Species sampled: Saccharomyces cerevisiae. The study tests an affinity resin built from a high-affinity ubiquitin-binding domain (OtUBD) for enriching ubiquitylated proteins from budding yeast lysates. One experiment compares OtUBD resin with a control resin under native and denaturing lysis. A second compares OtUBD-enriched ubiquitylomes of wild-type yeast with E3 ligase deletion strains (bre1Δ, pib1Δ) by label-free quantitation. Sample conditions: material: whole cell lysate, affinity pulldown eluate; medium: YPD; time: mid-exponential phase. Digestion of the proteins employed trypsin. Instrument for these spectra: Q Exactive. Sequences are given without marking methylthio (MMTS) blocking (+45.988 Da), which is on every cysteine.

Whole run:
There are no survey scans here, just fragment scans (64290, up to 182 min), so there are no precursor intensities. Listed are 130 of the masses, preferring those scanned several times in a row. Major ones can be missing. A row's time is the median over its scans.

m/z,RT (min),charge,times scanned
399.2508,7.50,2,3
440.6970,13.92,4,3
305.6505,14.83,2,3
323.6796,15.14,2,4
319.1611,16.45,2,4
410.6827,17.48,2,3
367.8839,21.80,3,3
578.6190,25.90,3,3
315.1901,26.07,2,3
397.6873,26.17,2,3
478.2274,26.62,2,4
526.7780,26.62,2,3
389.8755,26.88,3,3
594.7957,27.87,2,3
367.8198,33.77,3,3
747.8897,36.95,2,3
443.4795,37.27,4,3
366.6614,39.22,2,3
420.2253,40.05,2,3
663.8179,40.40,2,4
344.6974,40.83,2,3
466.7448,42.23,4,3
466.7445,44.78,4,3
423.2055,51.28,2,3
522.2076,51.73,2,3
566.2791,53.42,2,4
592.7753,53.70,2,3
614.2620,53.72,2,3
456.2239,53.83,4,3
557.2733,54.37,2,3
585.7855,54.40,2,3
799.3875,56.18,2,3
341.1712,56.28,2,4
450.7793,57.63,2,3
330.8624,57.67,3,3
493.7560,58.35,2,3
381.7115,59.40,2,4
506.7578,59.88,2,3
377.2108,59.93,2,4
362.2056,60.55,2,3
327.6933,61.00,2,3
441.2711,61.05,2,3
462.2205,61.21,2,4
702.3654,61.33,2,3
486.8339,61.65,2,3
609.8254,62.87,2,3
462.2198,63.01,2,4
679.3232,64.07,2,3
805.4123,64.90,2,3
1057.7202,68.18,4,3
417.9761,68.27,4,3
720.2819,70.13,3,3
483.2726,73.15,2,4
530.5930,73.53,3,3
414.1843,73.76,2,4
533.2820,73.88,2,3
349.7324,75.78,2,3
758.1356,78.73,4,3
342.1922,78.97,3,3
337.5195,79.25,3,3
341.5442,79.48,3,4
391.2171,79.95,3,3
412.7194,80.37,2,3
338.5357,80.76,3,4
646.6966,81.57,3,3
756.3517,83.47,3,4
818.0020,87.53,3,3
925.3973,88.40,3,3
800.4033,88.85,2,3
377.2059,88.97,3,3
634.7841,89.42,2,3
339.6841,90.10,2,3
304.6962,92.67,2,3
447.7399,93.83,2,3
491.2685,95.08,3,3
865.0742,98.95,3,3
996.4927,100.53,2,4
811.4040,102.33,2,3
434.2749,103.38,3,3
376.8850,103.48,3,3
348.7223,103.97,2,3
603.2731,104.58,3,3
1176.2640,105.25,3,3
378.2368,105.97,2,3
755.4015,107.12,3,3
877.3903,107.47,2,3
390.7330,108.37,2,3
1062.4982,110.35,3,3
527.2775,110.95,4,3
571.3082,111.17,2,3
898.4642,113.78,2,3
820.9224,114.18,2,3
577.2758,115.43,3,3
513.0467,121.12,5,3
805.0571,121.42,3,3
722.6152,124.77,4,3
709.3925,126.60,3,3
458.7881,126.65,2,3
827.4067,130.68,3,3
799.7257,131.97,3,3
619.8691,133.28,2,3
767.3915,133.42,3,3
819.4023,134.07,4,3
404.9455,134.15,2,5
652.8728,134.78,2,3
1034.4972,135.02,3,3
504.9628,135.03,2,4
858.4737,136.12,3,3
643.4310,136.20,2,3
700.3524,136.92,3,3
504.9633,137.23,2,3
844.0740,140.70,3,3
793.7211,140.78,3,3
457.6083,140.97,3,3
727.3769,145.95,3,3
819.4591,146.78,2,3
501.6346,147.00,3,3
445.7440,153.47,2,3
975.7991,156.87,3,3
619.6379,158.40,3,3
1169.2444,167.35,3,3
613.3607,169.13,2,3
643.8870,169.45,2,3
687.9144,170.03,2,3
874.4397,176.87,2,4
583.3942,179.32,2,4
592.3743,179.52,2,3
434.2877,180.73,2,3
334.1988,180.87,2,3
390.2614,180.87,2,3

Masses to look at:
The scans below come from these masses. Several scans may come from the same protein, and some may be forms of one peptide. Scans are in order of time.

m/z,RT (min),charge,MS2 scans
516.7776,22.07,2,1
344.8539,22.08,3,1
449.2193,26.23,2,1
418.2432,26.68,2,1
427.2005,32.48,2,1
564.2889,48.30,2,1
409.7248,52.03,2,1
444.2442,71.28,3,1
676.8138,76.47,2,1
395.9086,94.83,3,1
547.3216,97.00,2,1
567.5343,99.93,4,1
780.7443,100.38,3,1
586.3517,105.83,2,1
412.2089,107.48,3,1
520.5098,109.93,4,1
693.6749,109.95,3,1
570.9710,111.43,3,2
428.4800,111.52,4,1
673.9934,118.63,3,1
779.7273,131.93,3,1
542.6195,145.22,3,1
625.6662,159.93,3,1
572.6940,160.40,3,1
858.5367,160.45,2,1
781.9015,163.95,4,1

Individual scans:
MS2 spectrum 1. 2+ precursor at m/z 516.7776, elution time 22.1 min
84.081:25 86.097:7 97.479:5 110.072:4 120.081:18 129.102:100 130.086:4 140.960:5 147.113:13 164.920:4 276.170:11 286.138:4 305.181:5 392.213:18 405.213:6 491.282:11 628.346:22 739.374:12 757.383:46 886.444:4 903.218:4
Matches: {"FKEHVSGTK": "99%"}
From: Eukaryotic translation initiation factor 3 subunit A (RPG1, P38249)
Annotation:
129.102 → y1-H2O
757.383 → y7
84.081 → imm K-NH3
628.346 → y6
392.213 → y4
120.081 → imm F
147.113 → y1
739.374 → y7-H2O
491.282 → y5
276.170 → b2
405.213 → b3
305.181 → y3
130.086 → y1-NH3
110.072 → imm H
886.444 → b8

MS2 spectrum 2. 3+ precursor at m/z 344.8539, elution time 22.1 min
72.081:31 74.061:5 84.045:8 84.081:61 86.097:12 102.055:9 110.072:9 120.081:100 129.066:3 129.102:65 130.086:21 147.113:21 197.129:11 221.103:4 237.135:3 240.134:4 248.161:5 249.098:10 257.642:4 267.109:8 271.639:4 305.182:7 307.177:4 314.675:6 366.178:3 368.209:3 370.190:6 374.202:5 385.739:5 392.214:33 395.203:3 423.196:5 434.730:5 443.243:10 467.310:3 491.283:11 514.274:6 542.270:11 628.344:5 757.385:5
The same neutral mass as scan 1, at another charge and at about the same time. Recurring here: that scan's y1, y3, y4, y5, y6 and y7.
Matches: {"FKEHVSGTK": "99%"}
From: Eukaryotic translation initiation factor 3 subunit A (RPG1, P38249)
Annotation:
120.081 → imm F
129.102 → y1-H2O
84.081 → imm K-NH3
392.214 → y4
72.081 → imm V
130.086 → y1-NH3
147.113 → y1
491.283 → y5
542.270 → b4
249.098 → internal EH-H2O
443.243 → y8(2+)
102.055 → imm E
110.072 → imm H
84.045 → imm E-H2O
267.109 → internal EH
305.182 → y3
370.190 → y7-H2O(2+)
514.274 → a4
314.675 → y6(2+)
628.344 → y6
434.730 → y8-NH3(2+)
74.061 → y1(2+)
248.161 → y2
757.385 → y7
374.202 → y4-H2O
271.639 → b4(2+)
237.135 → internal HV
366.178 → internal EHV
395.203 → internal KEH

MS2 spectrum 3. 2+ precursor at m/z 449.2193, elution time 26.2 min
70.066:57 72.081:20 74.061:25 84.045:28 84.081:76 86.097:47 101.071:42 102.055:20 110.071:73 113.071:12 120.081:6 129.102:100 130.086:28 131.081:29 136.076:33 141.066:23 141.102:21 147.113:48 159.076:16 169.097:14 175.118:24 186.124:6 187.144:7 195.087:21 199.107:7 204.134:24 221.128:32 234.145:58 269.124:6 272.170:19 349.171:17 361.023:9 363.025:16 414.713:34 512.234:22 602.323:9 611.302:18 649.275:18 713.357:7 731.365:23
Matches: {"GTQVYDSK": "99%"}
From: RQC trigger complex helicase SLH1 (SLH1, P53327)
Annotation:
129.102 → y1-H2O
84.081 → imm K-NH3
234.145 → y2
147.113 → y1
101.071 → imm Q
136.076 → imm Y
131.081 → a2
84.045 → imm Q-NH3
130.086 → y1-NH3
74.061 → imm T
141.066 → b2-H2O
512.234 → y4
72.081 → imm V
611.302 → y5
349.171 → y3
159.076 → b2
269.124 → b3-H2O

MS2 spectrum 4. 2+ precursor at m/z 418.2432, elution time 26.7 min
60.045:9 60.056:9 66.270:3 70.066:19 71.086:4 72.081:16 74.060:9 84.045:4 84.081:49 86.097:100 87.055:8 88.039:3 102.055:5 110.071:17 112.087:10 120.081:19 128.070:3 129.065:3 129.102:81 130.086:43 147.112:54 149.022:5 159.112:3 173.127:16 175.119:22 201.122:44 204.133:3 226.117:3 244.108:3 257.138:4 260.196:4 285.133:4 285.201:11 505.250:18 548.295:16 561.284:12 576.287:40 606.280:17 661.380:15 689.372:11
Matches: no peptide assigned

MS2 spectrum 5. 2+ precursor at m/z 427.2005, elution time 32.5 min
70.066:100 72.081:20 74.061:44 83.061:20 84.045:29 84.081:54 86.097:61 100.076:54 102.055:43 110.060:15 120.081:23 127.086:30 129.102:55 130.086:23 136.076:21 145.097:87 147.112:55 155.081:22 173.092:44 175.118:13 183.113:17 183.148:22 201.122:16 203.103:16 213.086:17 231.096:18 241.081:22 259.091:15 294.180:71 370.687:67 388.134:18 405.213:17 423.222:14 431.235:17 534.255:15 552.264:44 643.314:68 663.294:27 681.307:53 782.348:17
Matches: {"ATEEEFK": "99%"}
From: Eukaryotic translation initiation factor 3 subunit A (RPG1, P38249)
Annotation:
145.097 → a2
294.180 → y2
147.112 → y1
129.102 → y1-H2O
84.081 → imm K-NH3
681.307 → y5
173.092 → b2
74.061 → imm T
552.264 → y4
102.055 → imm E
84.045 → imm E-H2O
663.294 → y5-H2O
120.081 → imm F
130.086 → y1-NH3
155.081 → b2-H2O
388.134 → internal EEE
405.213 → y3-H2O
782.348 → y6
534.255 → y4-H2O
423.222 → y3

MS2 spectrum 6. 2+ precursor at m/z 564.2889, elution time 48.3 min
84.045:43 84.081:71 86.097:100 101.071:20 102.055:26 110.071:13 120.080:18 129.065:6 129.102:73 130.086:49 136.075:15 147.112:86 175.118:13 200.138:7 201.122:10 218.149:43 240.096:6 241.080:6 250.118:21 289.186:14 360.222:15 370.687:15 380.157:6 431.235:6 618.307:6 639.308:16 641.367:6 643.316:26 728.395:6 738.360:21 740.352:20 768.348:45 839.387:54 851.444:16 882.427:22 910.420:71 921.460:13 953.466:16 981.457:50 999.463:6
Matches: {"[Gln->pyro-Glu]-QREIEEAAAK": "99%"}
From: Eukaryotic translation initiation factor 3 subunit A (RPG1, P38249)
Annotation:
86.097 → imm L/I
147.112 → y1
129.102 → y1-H2O
910.420 → b8
84.081 → imm K-NH3
839.387 → b7
981.457 → b9
130.086 → y1-NH3
768.348 → b6
84.045 → a1
218.149 → y2
102.055 → imm E
882.427 → a8
101.071 → imm Q
740.352 → a6
953.466 → a9
639.308 → b5
360.222 → y4
289.186 → y3
201.122 → y2-NH3
200.138 → y2-H2O
618.307 → y6
380.157 → b3-NH3

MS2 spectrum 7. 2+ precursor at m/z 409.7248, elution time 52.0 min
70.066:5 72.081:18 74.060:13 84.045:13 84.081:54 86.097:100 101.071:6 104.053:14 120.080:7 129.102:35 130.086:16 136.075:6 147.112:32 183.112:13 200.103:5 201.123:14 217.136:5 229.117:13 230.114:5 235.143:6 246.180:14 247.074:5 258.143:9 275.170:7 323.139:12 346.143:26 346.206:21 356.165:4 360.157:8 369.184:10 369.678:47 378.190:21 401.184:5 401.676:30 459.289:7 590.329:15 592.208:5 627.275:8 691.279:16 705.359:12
Matches: {"LDMIAQK": "99%"}
From: Eukaryotic translation initiation factor 3 subunit A (RPG1, P38249)
Annotation:
86.097 → imm L/I
84.081 → imm K-NH3
129.102 → y1-H2O
147.112 → y1
346.206 → y3
130.086 → y1-NH3
590.329 → y5
201.123 → a2
104.053 → imm M
84.045 → imm Q-NH3
229.117 → b2
705.359 → y6
258.143 → y2-NH3
360.157 → b3
459.289 → y4
275.170 → y2
101.071 → imm Q
200.103 → internal AQ
247.074 → internal DM

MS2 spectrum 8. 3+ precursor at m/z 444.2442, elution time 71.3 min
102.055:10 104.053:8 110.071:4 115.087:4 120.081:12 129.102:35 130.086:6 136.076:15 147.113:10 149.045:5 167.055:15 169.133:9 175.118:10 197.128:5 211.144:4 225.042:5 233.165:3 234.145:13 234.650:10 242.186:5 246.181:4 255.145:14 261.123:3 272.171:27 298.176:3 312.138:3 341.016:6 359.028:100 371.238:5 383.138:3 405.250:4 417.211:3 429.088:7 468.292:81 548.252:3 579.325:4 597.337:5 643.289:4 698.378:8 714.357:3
Matches: {"LKYPMTEPVPR": "99%"}
From: Sphingoid long chain base kinase 4 (LCB4, Q12246)
Annotation:
468.292 → y4
272.171 → y2
136.076 → imm Y
255.145 → y2-NH3
234.650 → y4(2+)
102.055 → imm E
175.118 → y1
169.133 → internal PV-CO
104.053 → imm M
698.378 → y6
597.337 → y5
197.128 → internal PV
371.238 → y3
242.186 → b2
579.325 → y5-H2O
405.250 → b3
261.123 → internal YP

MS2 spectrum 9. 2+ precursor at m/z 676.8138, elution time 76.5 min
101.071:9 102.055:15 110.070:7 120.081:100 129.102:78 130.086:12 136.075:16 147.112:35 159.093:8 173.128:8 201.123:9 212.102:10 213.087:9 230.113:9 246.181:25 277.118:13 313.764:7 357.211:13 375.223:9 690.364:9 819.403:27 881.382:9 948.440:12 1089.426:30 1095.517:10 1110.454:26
Matches: {"QEFEEDSLEVK": "99%"}
From: Protein GCN20 (GCN20, P43535)
Annotation:
120.081 → imm F
129.102 → y1-H2O
147.112 → y1
1089.426 → b9-H2O
819.403 → y7
246.181 → y2
102.055 → imm E
357.211 → y3-H2O
277.118 → internal EF
948.440 → y8
130.086 → y1-NH3
1095.517 → y9
375.223 → y3
230.113 → a2
690.364 → y6
201.123 → internal SL
101.071 → a1
173.128 → internal SL-CO

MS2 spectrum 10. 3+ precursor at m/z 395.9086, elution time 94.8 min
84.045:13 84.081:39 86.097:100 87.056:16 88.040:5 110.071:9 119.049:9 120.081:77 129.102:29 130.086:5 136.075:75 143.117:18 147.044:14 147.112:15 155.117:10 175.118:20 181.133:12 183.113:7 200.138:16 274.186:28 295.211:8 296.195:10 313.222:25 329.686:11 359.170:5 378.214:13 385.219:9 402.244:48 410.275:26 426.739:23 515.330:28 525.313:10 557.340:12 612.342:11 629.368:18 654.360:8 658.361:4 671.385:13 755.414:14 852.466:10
Matches: {"KLAPFNIQVR": "98%"}
From: RQC trigger complex helicase SLH1 (SLH1, P53327)
Annotation:
86.097 → imm L/I
120.081 → imm F
402.244 → y3
84.081 → imm K-NH3
515.330 → y4
274.186 → y2
410.275 → b4
313.222 → b3
175.118 → y1
629.368 → y5
87.056 → imm N
671.385 → b6
84.045 → imm Q-NH3
557.340 → b5
612.342 → y5-NH3
296.195 → b3-NH3
385.219 → y3-NH3
295.211 → b3-H2O
654.360 → b6-NH3
359.170 → internal PFN

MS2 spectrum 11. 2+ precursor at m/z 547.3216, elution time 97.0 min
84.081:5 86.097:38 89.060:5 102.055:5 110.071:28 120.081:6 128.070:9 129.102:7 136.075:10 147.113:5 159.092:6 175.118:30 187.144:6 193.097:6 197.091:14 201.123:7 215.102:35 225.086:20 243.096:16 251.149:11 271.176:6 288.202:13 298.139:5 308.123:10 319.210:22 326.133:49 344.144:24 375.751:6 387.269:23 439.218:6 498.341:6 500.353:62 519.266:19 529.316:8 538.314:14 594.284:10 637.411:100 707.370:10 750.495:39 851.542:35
Matches: {"LHEVDLVLR": "99%"}
From: DNA-directed RNA polymerase, mitochondrial (RPO41, P13433)
Annotation:
500.353 → y4
326.133 → internal EVD-H2O
86.097 → imm L/I
175.118 → y1
110.071 → imm H
344.144 → internal EVD
387.269 → y3
538.314 → precursor-H2O(2+)
288.202 → y2
251.149 → b2
594.284 → b5
707.370 → b6
271.176 → y2-NH3
102.055 → imm E

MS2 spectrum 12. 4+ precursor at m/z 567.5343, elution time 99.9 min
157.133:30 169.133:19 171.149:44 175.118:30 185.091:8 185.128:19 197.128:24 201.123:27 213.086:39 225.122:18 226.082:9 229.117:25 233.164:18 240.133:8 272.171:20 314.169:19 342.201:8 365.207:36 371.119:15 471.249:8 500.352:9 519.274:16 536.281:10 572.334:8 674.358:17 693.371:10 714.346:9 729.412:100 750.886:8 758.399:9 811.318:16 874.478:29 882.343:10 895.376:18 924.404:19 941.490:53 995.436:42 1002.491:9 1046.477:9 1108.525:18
Matches: {"LAESNHEVDLFAPDPIEKDK": "90%"}
From: RQC trigger complex helicase SLH1 (SLH1, P53327)
Annotation:
729.412 → y6
941.490 → y8
995.436 → b9
213.086 → internal PD
365.207 → y6(2+)
157.133 → a2
201.123 → internal EV-CO
229.117 → internal EV
185.128 → b2
314.169 → b3
1108.525 → b10
519.274 → y4
185.091 → internal PD-CO
471.249 → y8(2+)

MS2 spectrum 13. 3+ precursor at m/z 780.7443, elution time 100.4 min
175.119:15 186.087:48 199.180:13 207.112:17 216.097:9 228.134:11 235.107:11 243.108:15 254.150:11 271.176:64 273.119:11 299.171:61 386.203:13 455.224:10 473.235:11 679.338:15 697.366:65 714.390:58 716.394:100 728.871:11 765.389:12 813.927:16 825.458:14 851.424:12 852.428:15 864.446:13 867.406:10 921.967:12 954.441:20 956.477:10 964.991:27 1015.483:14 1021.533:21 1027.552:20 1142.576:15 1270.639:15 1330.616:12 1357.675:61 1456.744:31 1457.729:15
Matches: {"GGAIISNTGLVSQDTTKPYYVR": "99%"}
From: Alcohol O-acetyltransferase 2 (ATF2, P53296)
Annotation:
697.366 → y5
271.176 → a4
1357.675 → y11
299.171 → b4
186.087 → b3
1456.744 → y12
964.991 → y17(2+)
1021.533 → y18(2+)
1027.552 → y8
813.927 → y14(2+)
1270.639 → y10
1142.576 → y9
679.338 → y11(2+)
175.119 → y1
825.458 → y6
386.203 → internal NTGL
864.446 → y15(2+)
273.119 → internal NTG
728.871 → y12(2+)
956.477 → y17-NH3(2+)
216.097 → internal NT

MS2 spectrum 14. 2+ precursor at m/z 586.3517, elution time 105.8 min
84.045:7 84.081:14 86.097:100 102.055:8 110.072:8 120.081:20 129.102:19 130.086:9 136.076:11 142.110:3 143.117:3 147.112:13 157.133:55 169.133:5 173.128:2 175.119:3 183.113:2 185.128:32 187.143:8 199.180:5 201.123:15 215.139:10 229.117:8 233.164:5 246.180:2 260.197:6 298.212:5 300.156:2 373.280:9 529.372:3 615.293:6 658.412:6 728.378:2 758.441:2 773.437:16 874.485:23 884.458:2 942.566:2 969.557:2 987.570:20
Matches: {"AILTDEGVLIK": "99%"}
From: Sphingoid long chain base kinase 4 (LCB4, Q12246)
Annotation:
86.097 → imm L/I
157.133 → a2
185.128 → b2
874.485 → y8
987.570 → y9
129.102 → y1-H2O
773.437 → y7
84.081 → imm K-NH3
147.112 → y1
215.139 → internal LT
130.086 → y1-NH3
373.280 → y3
187.143 → internal LT-CO
102.055 → imm E
84.045 → imm E-H2O
260.197 → y2
658.412 → y6
298.212 → b3
529.372 → y5
969.557 → y9-H2O

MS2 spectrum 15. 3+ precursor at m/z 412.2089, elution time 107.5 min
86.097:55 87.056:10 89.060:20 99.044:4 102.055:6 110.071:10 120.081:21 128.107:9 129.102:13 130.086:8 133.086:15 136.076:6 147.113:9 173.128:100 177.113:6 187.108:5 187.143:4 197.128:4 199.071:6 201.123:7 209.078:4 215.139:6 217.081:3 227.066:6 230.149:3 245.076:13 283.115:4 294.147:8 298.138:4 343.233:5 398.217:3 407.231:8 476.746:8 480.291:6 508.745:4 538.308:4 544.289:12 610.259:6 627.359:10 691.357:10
Matches: {"SIEDVFHLM[Oxidation]K": "99%"}
From: Eukaryotic translation initiation factor 3 subunit A (RPG1, P38249)
Annotation:
173.128 → a2
86.097 → imm L/I
120.081 → imm F
129.102 → y1-H2O
245.076 → internal ED
544.289 → y4
627.359 → y5-CH4SO
110.071 → imm H
691.357 → y5
147.113 → y1
294.147 → y2
407.231 → y3
130.086 → y1-NH3
201.123 → b2
227.066 → internal ED-H2O
480.291 → y4-CH4SO
102.055 → imm E
343.233 → y3-CH4SO
508.745 → y8-H2O(2+)
217.081 → internal ED-CO
230.149 → y2-CH4SO
398.217 → internal FHL

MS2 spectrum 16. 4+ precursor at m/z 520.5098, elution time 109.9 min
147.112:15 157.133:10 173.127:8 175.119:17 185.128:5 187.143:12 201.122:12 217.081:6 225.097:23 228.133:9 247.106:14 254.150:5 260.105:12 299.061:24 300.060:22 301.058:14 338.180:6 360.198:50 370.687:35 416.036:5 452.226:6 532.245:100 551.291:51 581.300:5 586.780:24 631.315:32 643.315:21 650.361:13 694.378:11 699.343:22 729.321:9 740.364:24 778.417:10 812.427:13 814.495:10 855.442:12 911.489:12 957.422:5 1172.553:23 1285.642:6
Matches: {"SKDIHIDTFDLYVGDGQR": "90%"}
From: Protein GCN20 (GCN20, P43535)
Annotation:
532.245 → y5
360.198 → y3
631.315 → y6
586.780 → b10(2+)
1172.553 → b10
643.315 → b11(2+)
175.119 → y1
694.378 → b6
1285.642 → b11
217.081 → internal DT
581.300 → b5

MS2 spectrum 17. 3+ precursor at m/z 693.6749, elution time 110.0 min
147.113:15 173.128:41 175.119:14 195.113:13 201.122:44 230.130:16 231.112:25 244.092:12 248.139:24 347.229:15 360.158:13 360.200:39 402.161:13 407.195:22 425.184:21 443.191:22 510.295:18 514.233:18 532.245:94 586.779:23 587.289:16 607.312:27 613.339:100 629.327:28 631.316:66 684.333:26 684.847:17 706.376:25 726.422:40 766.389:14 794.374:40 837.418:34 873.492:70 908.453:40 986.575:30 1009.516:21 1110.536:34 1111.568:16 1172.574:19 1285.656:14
The same neutral mass as scan 16, in a different charge state and at about the same time. The peaks in common include that scan's b10, b10(2+), b11, y1, y3, y5 and y6.
Matches: {"SKDIHIDTFDLYVGDGQR": "90%"}
From: Protein GCN20 (GCN20, P43535)
Annotation:
532.245 → y5
631.316 → y6
794.374 → y7
360.200 → y3
586.779 → b10(2+)
1172.574 → b10
514.233 → y5-H2O
1285.656 → b11
175.119 → y1

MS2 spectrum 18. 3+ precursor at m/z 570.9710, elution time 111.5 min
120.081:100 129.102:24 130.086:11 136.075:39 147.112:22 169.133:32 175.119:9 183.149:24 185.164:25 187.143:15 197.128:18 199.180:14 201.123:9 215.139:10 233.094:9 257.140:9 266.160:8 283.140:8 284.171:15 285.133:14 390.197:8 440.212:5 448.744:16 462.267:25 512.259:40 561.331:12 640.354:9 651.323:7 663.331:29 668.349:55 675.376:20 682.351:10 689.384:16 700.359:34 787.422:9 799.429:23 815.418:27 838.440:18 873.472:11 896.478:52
Matches: {"HFLNVGFPVESSLHK": "99%"}
From: RQC trigger complex helicase SLH1 (SLH1, P53327)
Annotation:
120.081 → imm F
668.349 → b6
896.478 → y8
512.259 → b4
700.359 → y6
169.133 → internal PV-CO
815.418 → b7
129.102 → y1-H2O
799.429 → y7
147.112 → y1
197.128 → internal PV
448.744 → y8(2+)
284.171 → y2
285.133 → b2
130.086 → y1-NH3
682.351 → y6-H2O
787.422 → y14(2+)
257.140 → a2
201.123 → internal SL
640.354 → a6
266.160 → y2-H2O
651.323 → b6-NH3

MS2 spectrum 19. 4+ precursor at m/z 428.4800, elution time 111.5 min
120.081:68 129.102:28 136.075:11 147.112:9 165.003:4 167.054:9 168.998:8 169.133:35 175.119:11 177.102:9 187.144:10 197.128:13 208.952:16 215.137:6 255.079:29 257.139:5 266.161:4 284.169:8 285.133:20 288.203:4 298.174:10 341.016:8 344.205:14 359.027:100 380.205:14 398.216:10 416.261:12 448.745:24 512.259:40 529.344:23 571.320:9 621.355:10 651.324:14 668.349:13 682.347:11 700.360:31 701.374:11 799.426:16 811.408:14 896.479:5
Same neutral mass as scan 18, in a different charge state and at about the same time. Shared peaks include that scan's b4, b6, y1, y2, y6, y7, y8 and y8(2+).
Matches: {"HFLNVGFPVESSLHK": "99%"}
From: RQC trigger complex helicase SLH1 (SLH1, P53327)
Annotation:
120.081 → imm F
512.259 → b4
169.133 → internal PV-CO
700.360 → y6
129.102 → y1-H2O
448.745 → y8(2+)
285.133 → b2
799.426 → y7
380.205 → b3-H2O
651.324 → b6-NH3
197.128 → internal PV
668.349 → b6
682.347 → y6-H2O
398.216 → b3
147.112 → y1
571.320 → y5
284.169 → y2
896.479 → y8
257.139 → a2
266.161 → y2-H2O

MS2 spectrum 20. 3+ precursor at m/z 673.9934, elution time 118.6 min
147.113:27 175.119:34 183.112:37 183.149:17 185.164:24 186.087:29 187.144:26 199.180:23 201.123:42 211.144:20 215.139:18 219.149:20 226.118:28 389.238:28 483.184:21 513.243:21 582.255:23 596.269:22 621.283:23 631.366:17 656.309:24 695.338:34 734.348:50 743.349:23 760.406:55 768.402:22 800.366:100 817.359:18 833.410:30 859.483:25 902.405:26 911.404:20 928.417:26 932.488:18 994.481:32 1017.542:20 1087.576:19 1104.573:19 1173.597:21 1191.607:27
Matches: {"ANTGEENISSGTVEEILEK": "99%"}
From: Sphingoid long chain base kinase 4 (LCB4, Q12246)
Annotation:
760.406 → y6
186.087 → b2
389.238 → y3
147.113 → y1
1191.607 → y11
859.483 → y7
1173.597 → y11-H2O
1017.542 → y9
1104.573 → y10
631.366 → y5

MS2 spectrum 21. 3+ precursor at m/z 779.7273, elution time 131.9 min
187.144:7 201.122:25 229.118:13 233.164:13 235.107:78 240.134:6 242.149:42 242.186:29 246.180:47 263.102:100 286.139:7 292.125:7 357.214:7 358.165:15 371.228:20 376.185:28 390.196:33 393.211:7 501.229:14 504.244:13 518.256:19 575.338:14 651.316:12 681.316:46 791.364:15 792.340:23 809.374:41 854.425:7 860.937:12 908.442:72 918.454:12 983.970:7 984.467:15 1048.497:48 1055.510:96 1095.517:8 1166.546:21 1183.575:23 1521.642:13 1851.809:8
Matches: {"LKEMDVLRQEFEEDSLEVK": "90%"}
From: Protein GCN20 (GCN20, P43535)
Annotation:
1048.497 → y17(2+)
246.180 → y2
242.186 → b2
371.228 → b3
984.467 → y16(2+) iso1
575.338 → y5
860.937 → y14(2+)
918.454 → y15(2+)
1095.517 → y9
983.970 → y16(2+)
357.214 → y3-H2O
Further peaks fit a co-eluting peptide: DFLQFVQYQNEK, charge 2, m/z 779.88; its peaks: b2 263.102, b3 376.185, y3 390.196, b4 504.244, y4 518.256, b5 651.316, y5 681.316, y6 809.374, y7 908.442, y8 1055.510, y9 1183.575

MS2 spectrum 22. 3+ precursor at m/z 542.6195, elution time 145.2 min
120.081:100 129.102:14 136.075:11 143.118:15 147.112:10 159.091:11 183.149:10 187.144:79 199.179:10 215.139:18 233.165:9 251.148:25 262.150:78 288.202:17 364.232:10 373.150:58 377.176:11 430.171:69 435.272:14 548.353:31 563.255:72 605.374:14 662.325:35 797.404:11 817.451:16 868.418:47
Matches: {"IHIALGPDFVWDSR": "99%"}
From: RQC trigger complex helicase SLH1 (SLH1, P53327)
Annotation:
120.081 → imm F
262.150 → y2
563.255 → y4
662.325 → y5
548.353 → b5
251.148 → b2
817.451 → b8
435.272 → b4
605.374 → b6
377.176 → y3
159.091 → imm W
364.232 → b3

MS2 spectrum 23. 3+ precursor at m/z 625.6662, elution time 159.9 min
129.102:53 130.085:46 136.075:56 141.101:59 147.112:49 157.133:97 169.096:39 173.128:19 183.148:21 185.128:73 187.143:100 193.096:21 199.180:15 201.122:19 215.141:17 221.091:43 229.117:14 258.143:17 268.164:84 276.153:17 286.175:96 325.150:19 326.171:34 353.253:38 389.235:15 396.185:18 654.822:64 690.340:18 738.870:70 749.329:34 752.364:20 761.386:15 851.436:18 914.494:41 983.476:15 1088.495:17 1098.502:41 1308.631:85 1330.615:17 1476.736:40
Matches: {"LATLPAPLDLSAWDIEK plus a sodium ion in place of a proton (+21.982 Da), site not determined": "90%"}
From: Eukaryotic translation initiation factor 3 subunit A (RPG1, P38249)
Annotation:
157.133 → a2
286.175 → b3
1308.631 → y11
268.164 → b3-H2O
185.128 → b2
738.870 → y13(2+)
654.822 → y11(2+)
141.101 → internal PA-CO
129.102 → y1-H2O
147.112 → y1
130.085 → y1-NH3
914.494 → b9
1098.502 → y9
1476.736 → y13
169.096 → internal PA
173.128 → internal LS-CO
201.122 → internal LS
690.340 → y5
258.143 → y2-H2O
276.153 → y2
761.386 → y6
389.235 → y3
229.117 → internal DI

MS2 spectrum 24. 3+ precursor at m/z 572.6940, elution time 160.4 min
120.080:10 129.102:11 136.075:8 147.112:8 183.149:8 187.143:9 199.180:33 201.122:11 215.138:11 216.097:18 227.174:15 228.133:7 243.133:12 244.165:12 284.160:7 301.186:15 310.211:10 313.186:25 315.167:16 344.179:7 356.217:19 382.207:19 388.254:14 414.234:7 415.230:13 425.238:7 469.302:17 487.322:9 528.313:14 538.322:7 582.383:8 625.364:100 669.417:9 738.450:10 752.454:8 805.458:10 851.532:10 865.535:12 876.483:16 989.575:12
Matches: {"LIELISPVIIPLGNPK": "98%"}
From: Alcohol O-acetyltransferase 2 (ATF2, P53296)
Annotation:
625.364 → y6
199.180 → a2
313.186 → y6(2+)
382.207 → internal PLGN
356.217 → b3
469.302 → b4
227.174 → b2
528.313 → y5
415.230 → y4
244.165 → y2
243.133 → internal IE
865.535 → b8
201.122 → internal IS
215.138 → internal IE-CO
129.102 → y1-H2O
738.450 → y7
310.211 → internal PVI
851.532 → y8
669.417 → b6
147.112 → y1
582.383 → b5
284.160 → internal SPV

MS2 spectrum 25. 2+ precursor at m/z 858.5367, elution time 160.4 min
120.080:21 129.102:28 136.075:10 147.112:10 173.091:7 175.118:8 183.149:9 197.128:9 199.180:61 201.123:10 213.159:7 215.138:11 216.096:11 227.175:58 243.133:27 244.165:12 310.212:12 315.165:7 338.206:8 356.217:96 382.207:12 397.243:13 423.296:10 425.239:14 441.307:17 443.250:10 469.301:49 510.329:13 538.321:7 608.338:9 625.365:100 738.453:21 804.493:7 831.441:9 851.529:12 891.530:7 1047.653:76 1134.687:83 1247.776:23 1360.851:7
Same neutral mass as scan 24, in a different charge state and at about the same time. Shared peaks include scan 24's b2, b3, b4, y1, y2, y6, y7 and y8.
Matches: {"LIELISPVIIPLGNPK": "99%"}
From: Alcohol O-acetyltransferase 2 (ATF2, P53296)
Annotation:
625.365 → y6
356.217 → b3
1134.687 → y11
1047.653 → y10
199.180 → a2
227.175 → b2
469.301 → b4
129.102 → y1-H2O
243.133 → internal IE
1247.776 → y12
738.453 → y7
441.307 → a4
397.243 → internal ISPV
851.529 → y8
382.207 → internal PLGN
244.165 → y2
310.212 → internal PVI
215.138 → internal IE-CO
443.250 → internal ELIS
423.296 → internal PVII
147.112 → y1
201.123 → internal IS
197.128 → internal PV
608.338 → y6-NH3
338.206 → b3-H2O
213.159 → internal VI
1360.851 → y13

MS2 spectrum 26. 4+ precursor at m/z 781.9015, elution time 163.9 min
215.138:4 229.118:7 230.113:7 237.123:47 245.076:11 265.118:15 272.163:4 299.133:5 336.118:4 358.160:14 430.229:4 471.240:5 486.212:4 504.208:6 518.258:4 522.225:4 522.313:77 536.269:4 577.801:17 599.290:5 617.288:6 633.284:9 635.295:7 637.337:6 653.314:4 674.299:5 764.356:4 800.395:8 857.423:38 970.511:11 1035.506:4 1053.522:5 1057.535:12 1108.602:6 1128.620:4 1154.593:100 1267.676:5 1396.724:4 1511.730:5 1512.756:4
Matches: {"TYSSTIFLSAISTQLDEIPSIGYDPHLR": "90%"}
From: Eukaryotic translation initiation factor 3 subunit A (RPG1, P38249)
Annotation:
1154.593 → y10
522.313 → y4
237.123 → a2
857.423 → y7
577.801 → y10(2+)
265.118 → b2
358.160 → internal LDE
1057.535 → y9
245.076 → internal DE
970.511 → y8
633.284 → internal PSIGYD
230.113 → internal TQ
229.118 → internal LD
635.295 → b6-H2O
637.337 → y5
1053.522 → b10-H2O
1511.730 → y13
1267.676 → y11
471.240 → internal LDEI
653.314 → b6
430.229 → internal ISTQ
522.225 → b5-H2O
1396.724 → y12
336.118 → internal GYD
518.258 → internal PSIGY
215.138 → internal TI

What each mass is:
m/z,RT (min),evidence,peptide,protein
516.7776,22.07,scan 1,FKEHVSGTK,RPG1
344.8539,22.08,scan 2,FKEHVSGTK,RPG1
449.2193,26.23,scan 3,GTQVYDSK,SLH1
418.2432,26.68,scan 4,unlabelled,-
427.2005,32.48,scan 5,ATEEEFK,RPG1
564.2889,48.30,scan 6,[Gln->pyro-Glu]-QREIEEAAAK,RPG1
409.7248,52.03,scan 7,LDMIAQK,RPG1
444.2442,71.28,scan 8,LKYPMTEPVPR,LCB4
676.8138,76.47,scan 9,QEFEEDSLEVK,GCN20
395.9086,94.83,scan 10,KLAPFNIQVR,SLH1
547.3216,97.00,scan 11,LHEVDLVLR,RPO41
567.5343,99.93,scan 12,LAESNHEVDLFAPDPIEKDK,SLH1
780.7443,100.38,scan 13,GGAIISNTGLVSQDTTKPYYVR,ATF2
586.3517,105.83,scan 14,AILTDEGVLIK,LCB4
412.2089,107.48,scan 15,SIEDVFHLM[Oxidation]K,RPG1
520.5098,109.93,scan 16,SKDIHIDTFDLYVGDGQR,GCN20
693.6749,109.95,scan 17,SKDIHIDTFDLYVGDGQR,GCN20
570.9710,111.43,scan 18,HFLNVGFPVESSLHK,SLH1
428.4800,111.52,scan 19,HFLNVGFPVESSLHK,SLH1
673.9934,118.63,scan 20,ANTGEENISSGTVEEILEK,LCB4
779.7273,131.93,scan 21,LKEMDVLRQEFEEDSLEVK,GCN20
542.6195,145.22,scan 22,IHIALGPDFVWDSR,SLH1
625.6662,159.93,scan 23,"LATLPAPLDLSAWDIEK plus a sodium ion in place of a proton (+21.982 Da), site not determined",RPG1
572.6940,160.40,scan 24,LIELISPVIIPLGNPK,ATF2
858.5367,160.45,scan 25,LIELISPVIIPLGNPK,ATF2
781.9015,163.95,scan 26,TYSSTIFLSAISTQLDEIPSIGYDPHLR,RPG1

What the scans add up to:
- Scans 1, 2, 5, 6, 7, 15, 23 and 26: 7 peptides of Eukaryotic translation initiation factor 3 subunit A (RPG1, P38249). These scans cover residues 259-268, 316-350, 451-467, 788-796, 857-866 and 899-905 of its 964 residues.
- Scans 3, 10, 12, 18, 19 and 22: 5 peptides of RQC trigger complex helicase SLH1 (SLH1, P53327). These scans cover residues 369-378, 555-574, 643-650, 1014-1027 and 1530-1544 of its 1967 residues.
- Scans 8, 14 and 20: 3 peptides of Sphingoid long chain base kinase 4 (LCB4, Q12246). These scans cover residues 9-19, 200-218 and 484-494 of its 624 residues.
- Scans 9, 16, 17 and 21: 3 peptides of Protein GCN20 (GCN20, P43535). These scans cover residues 196-213 and 297-315 of its 752 residues.
- Scans 13, 24 and 25: 2 peptides of Alcohol O-acetyltransferase 2 (ATF2, P53296). These scans cover residues 145-160 and 453-474 of its 535 residues.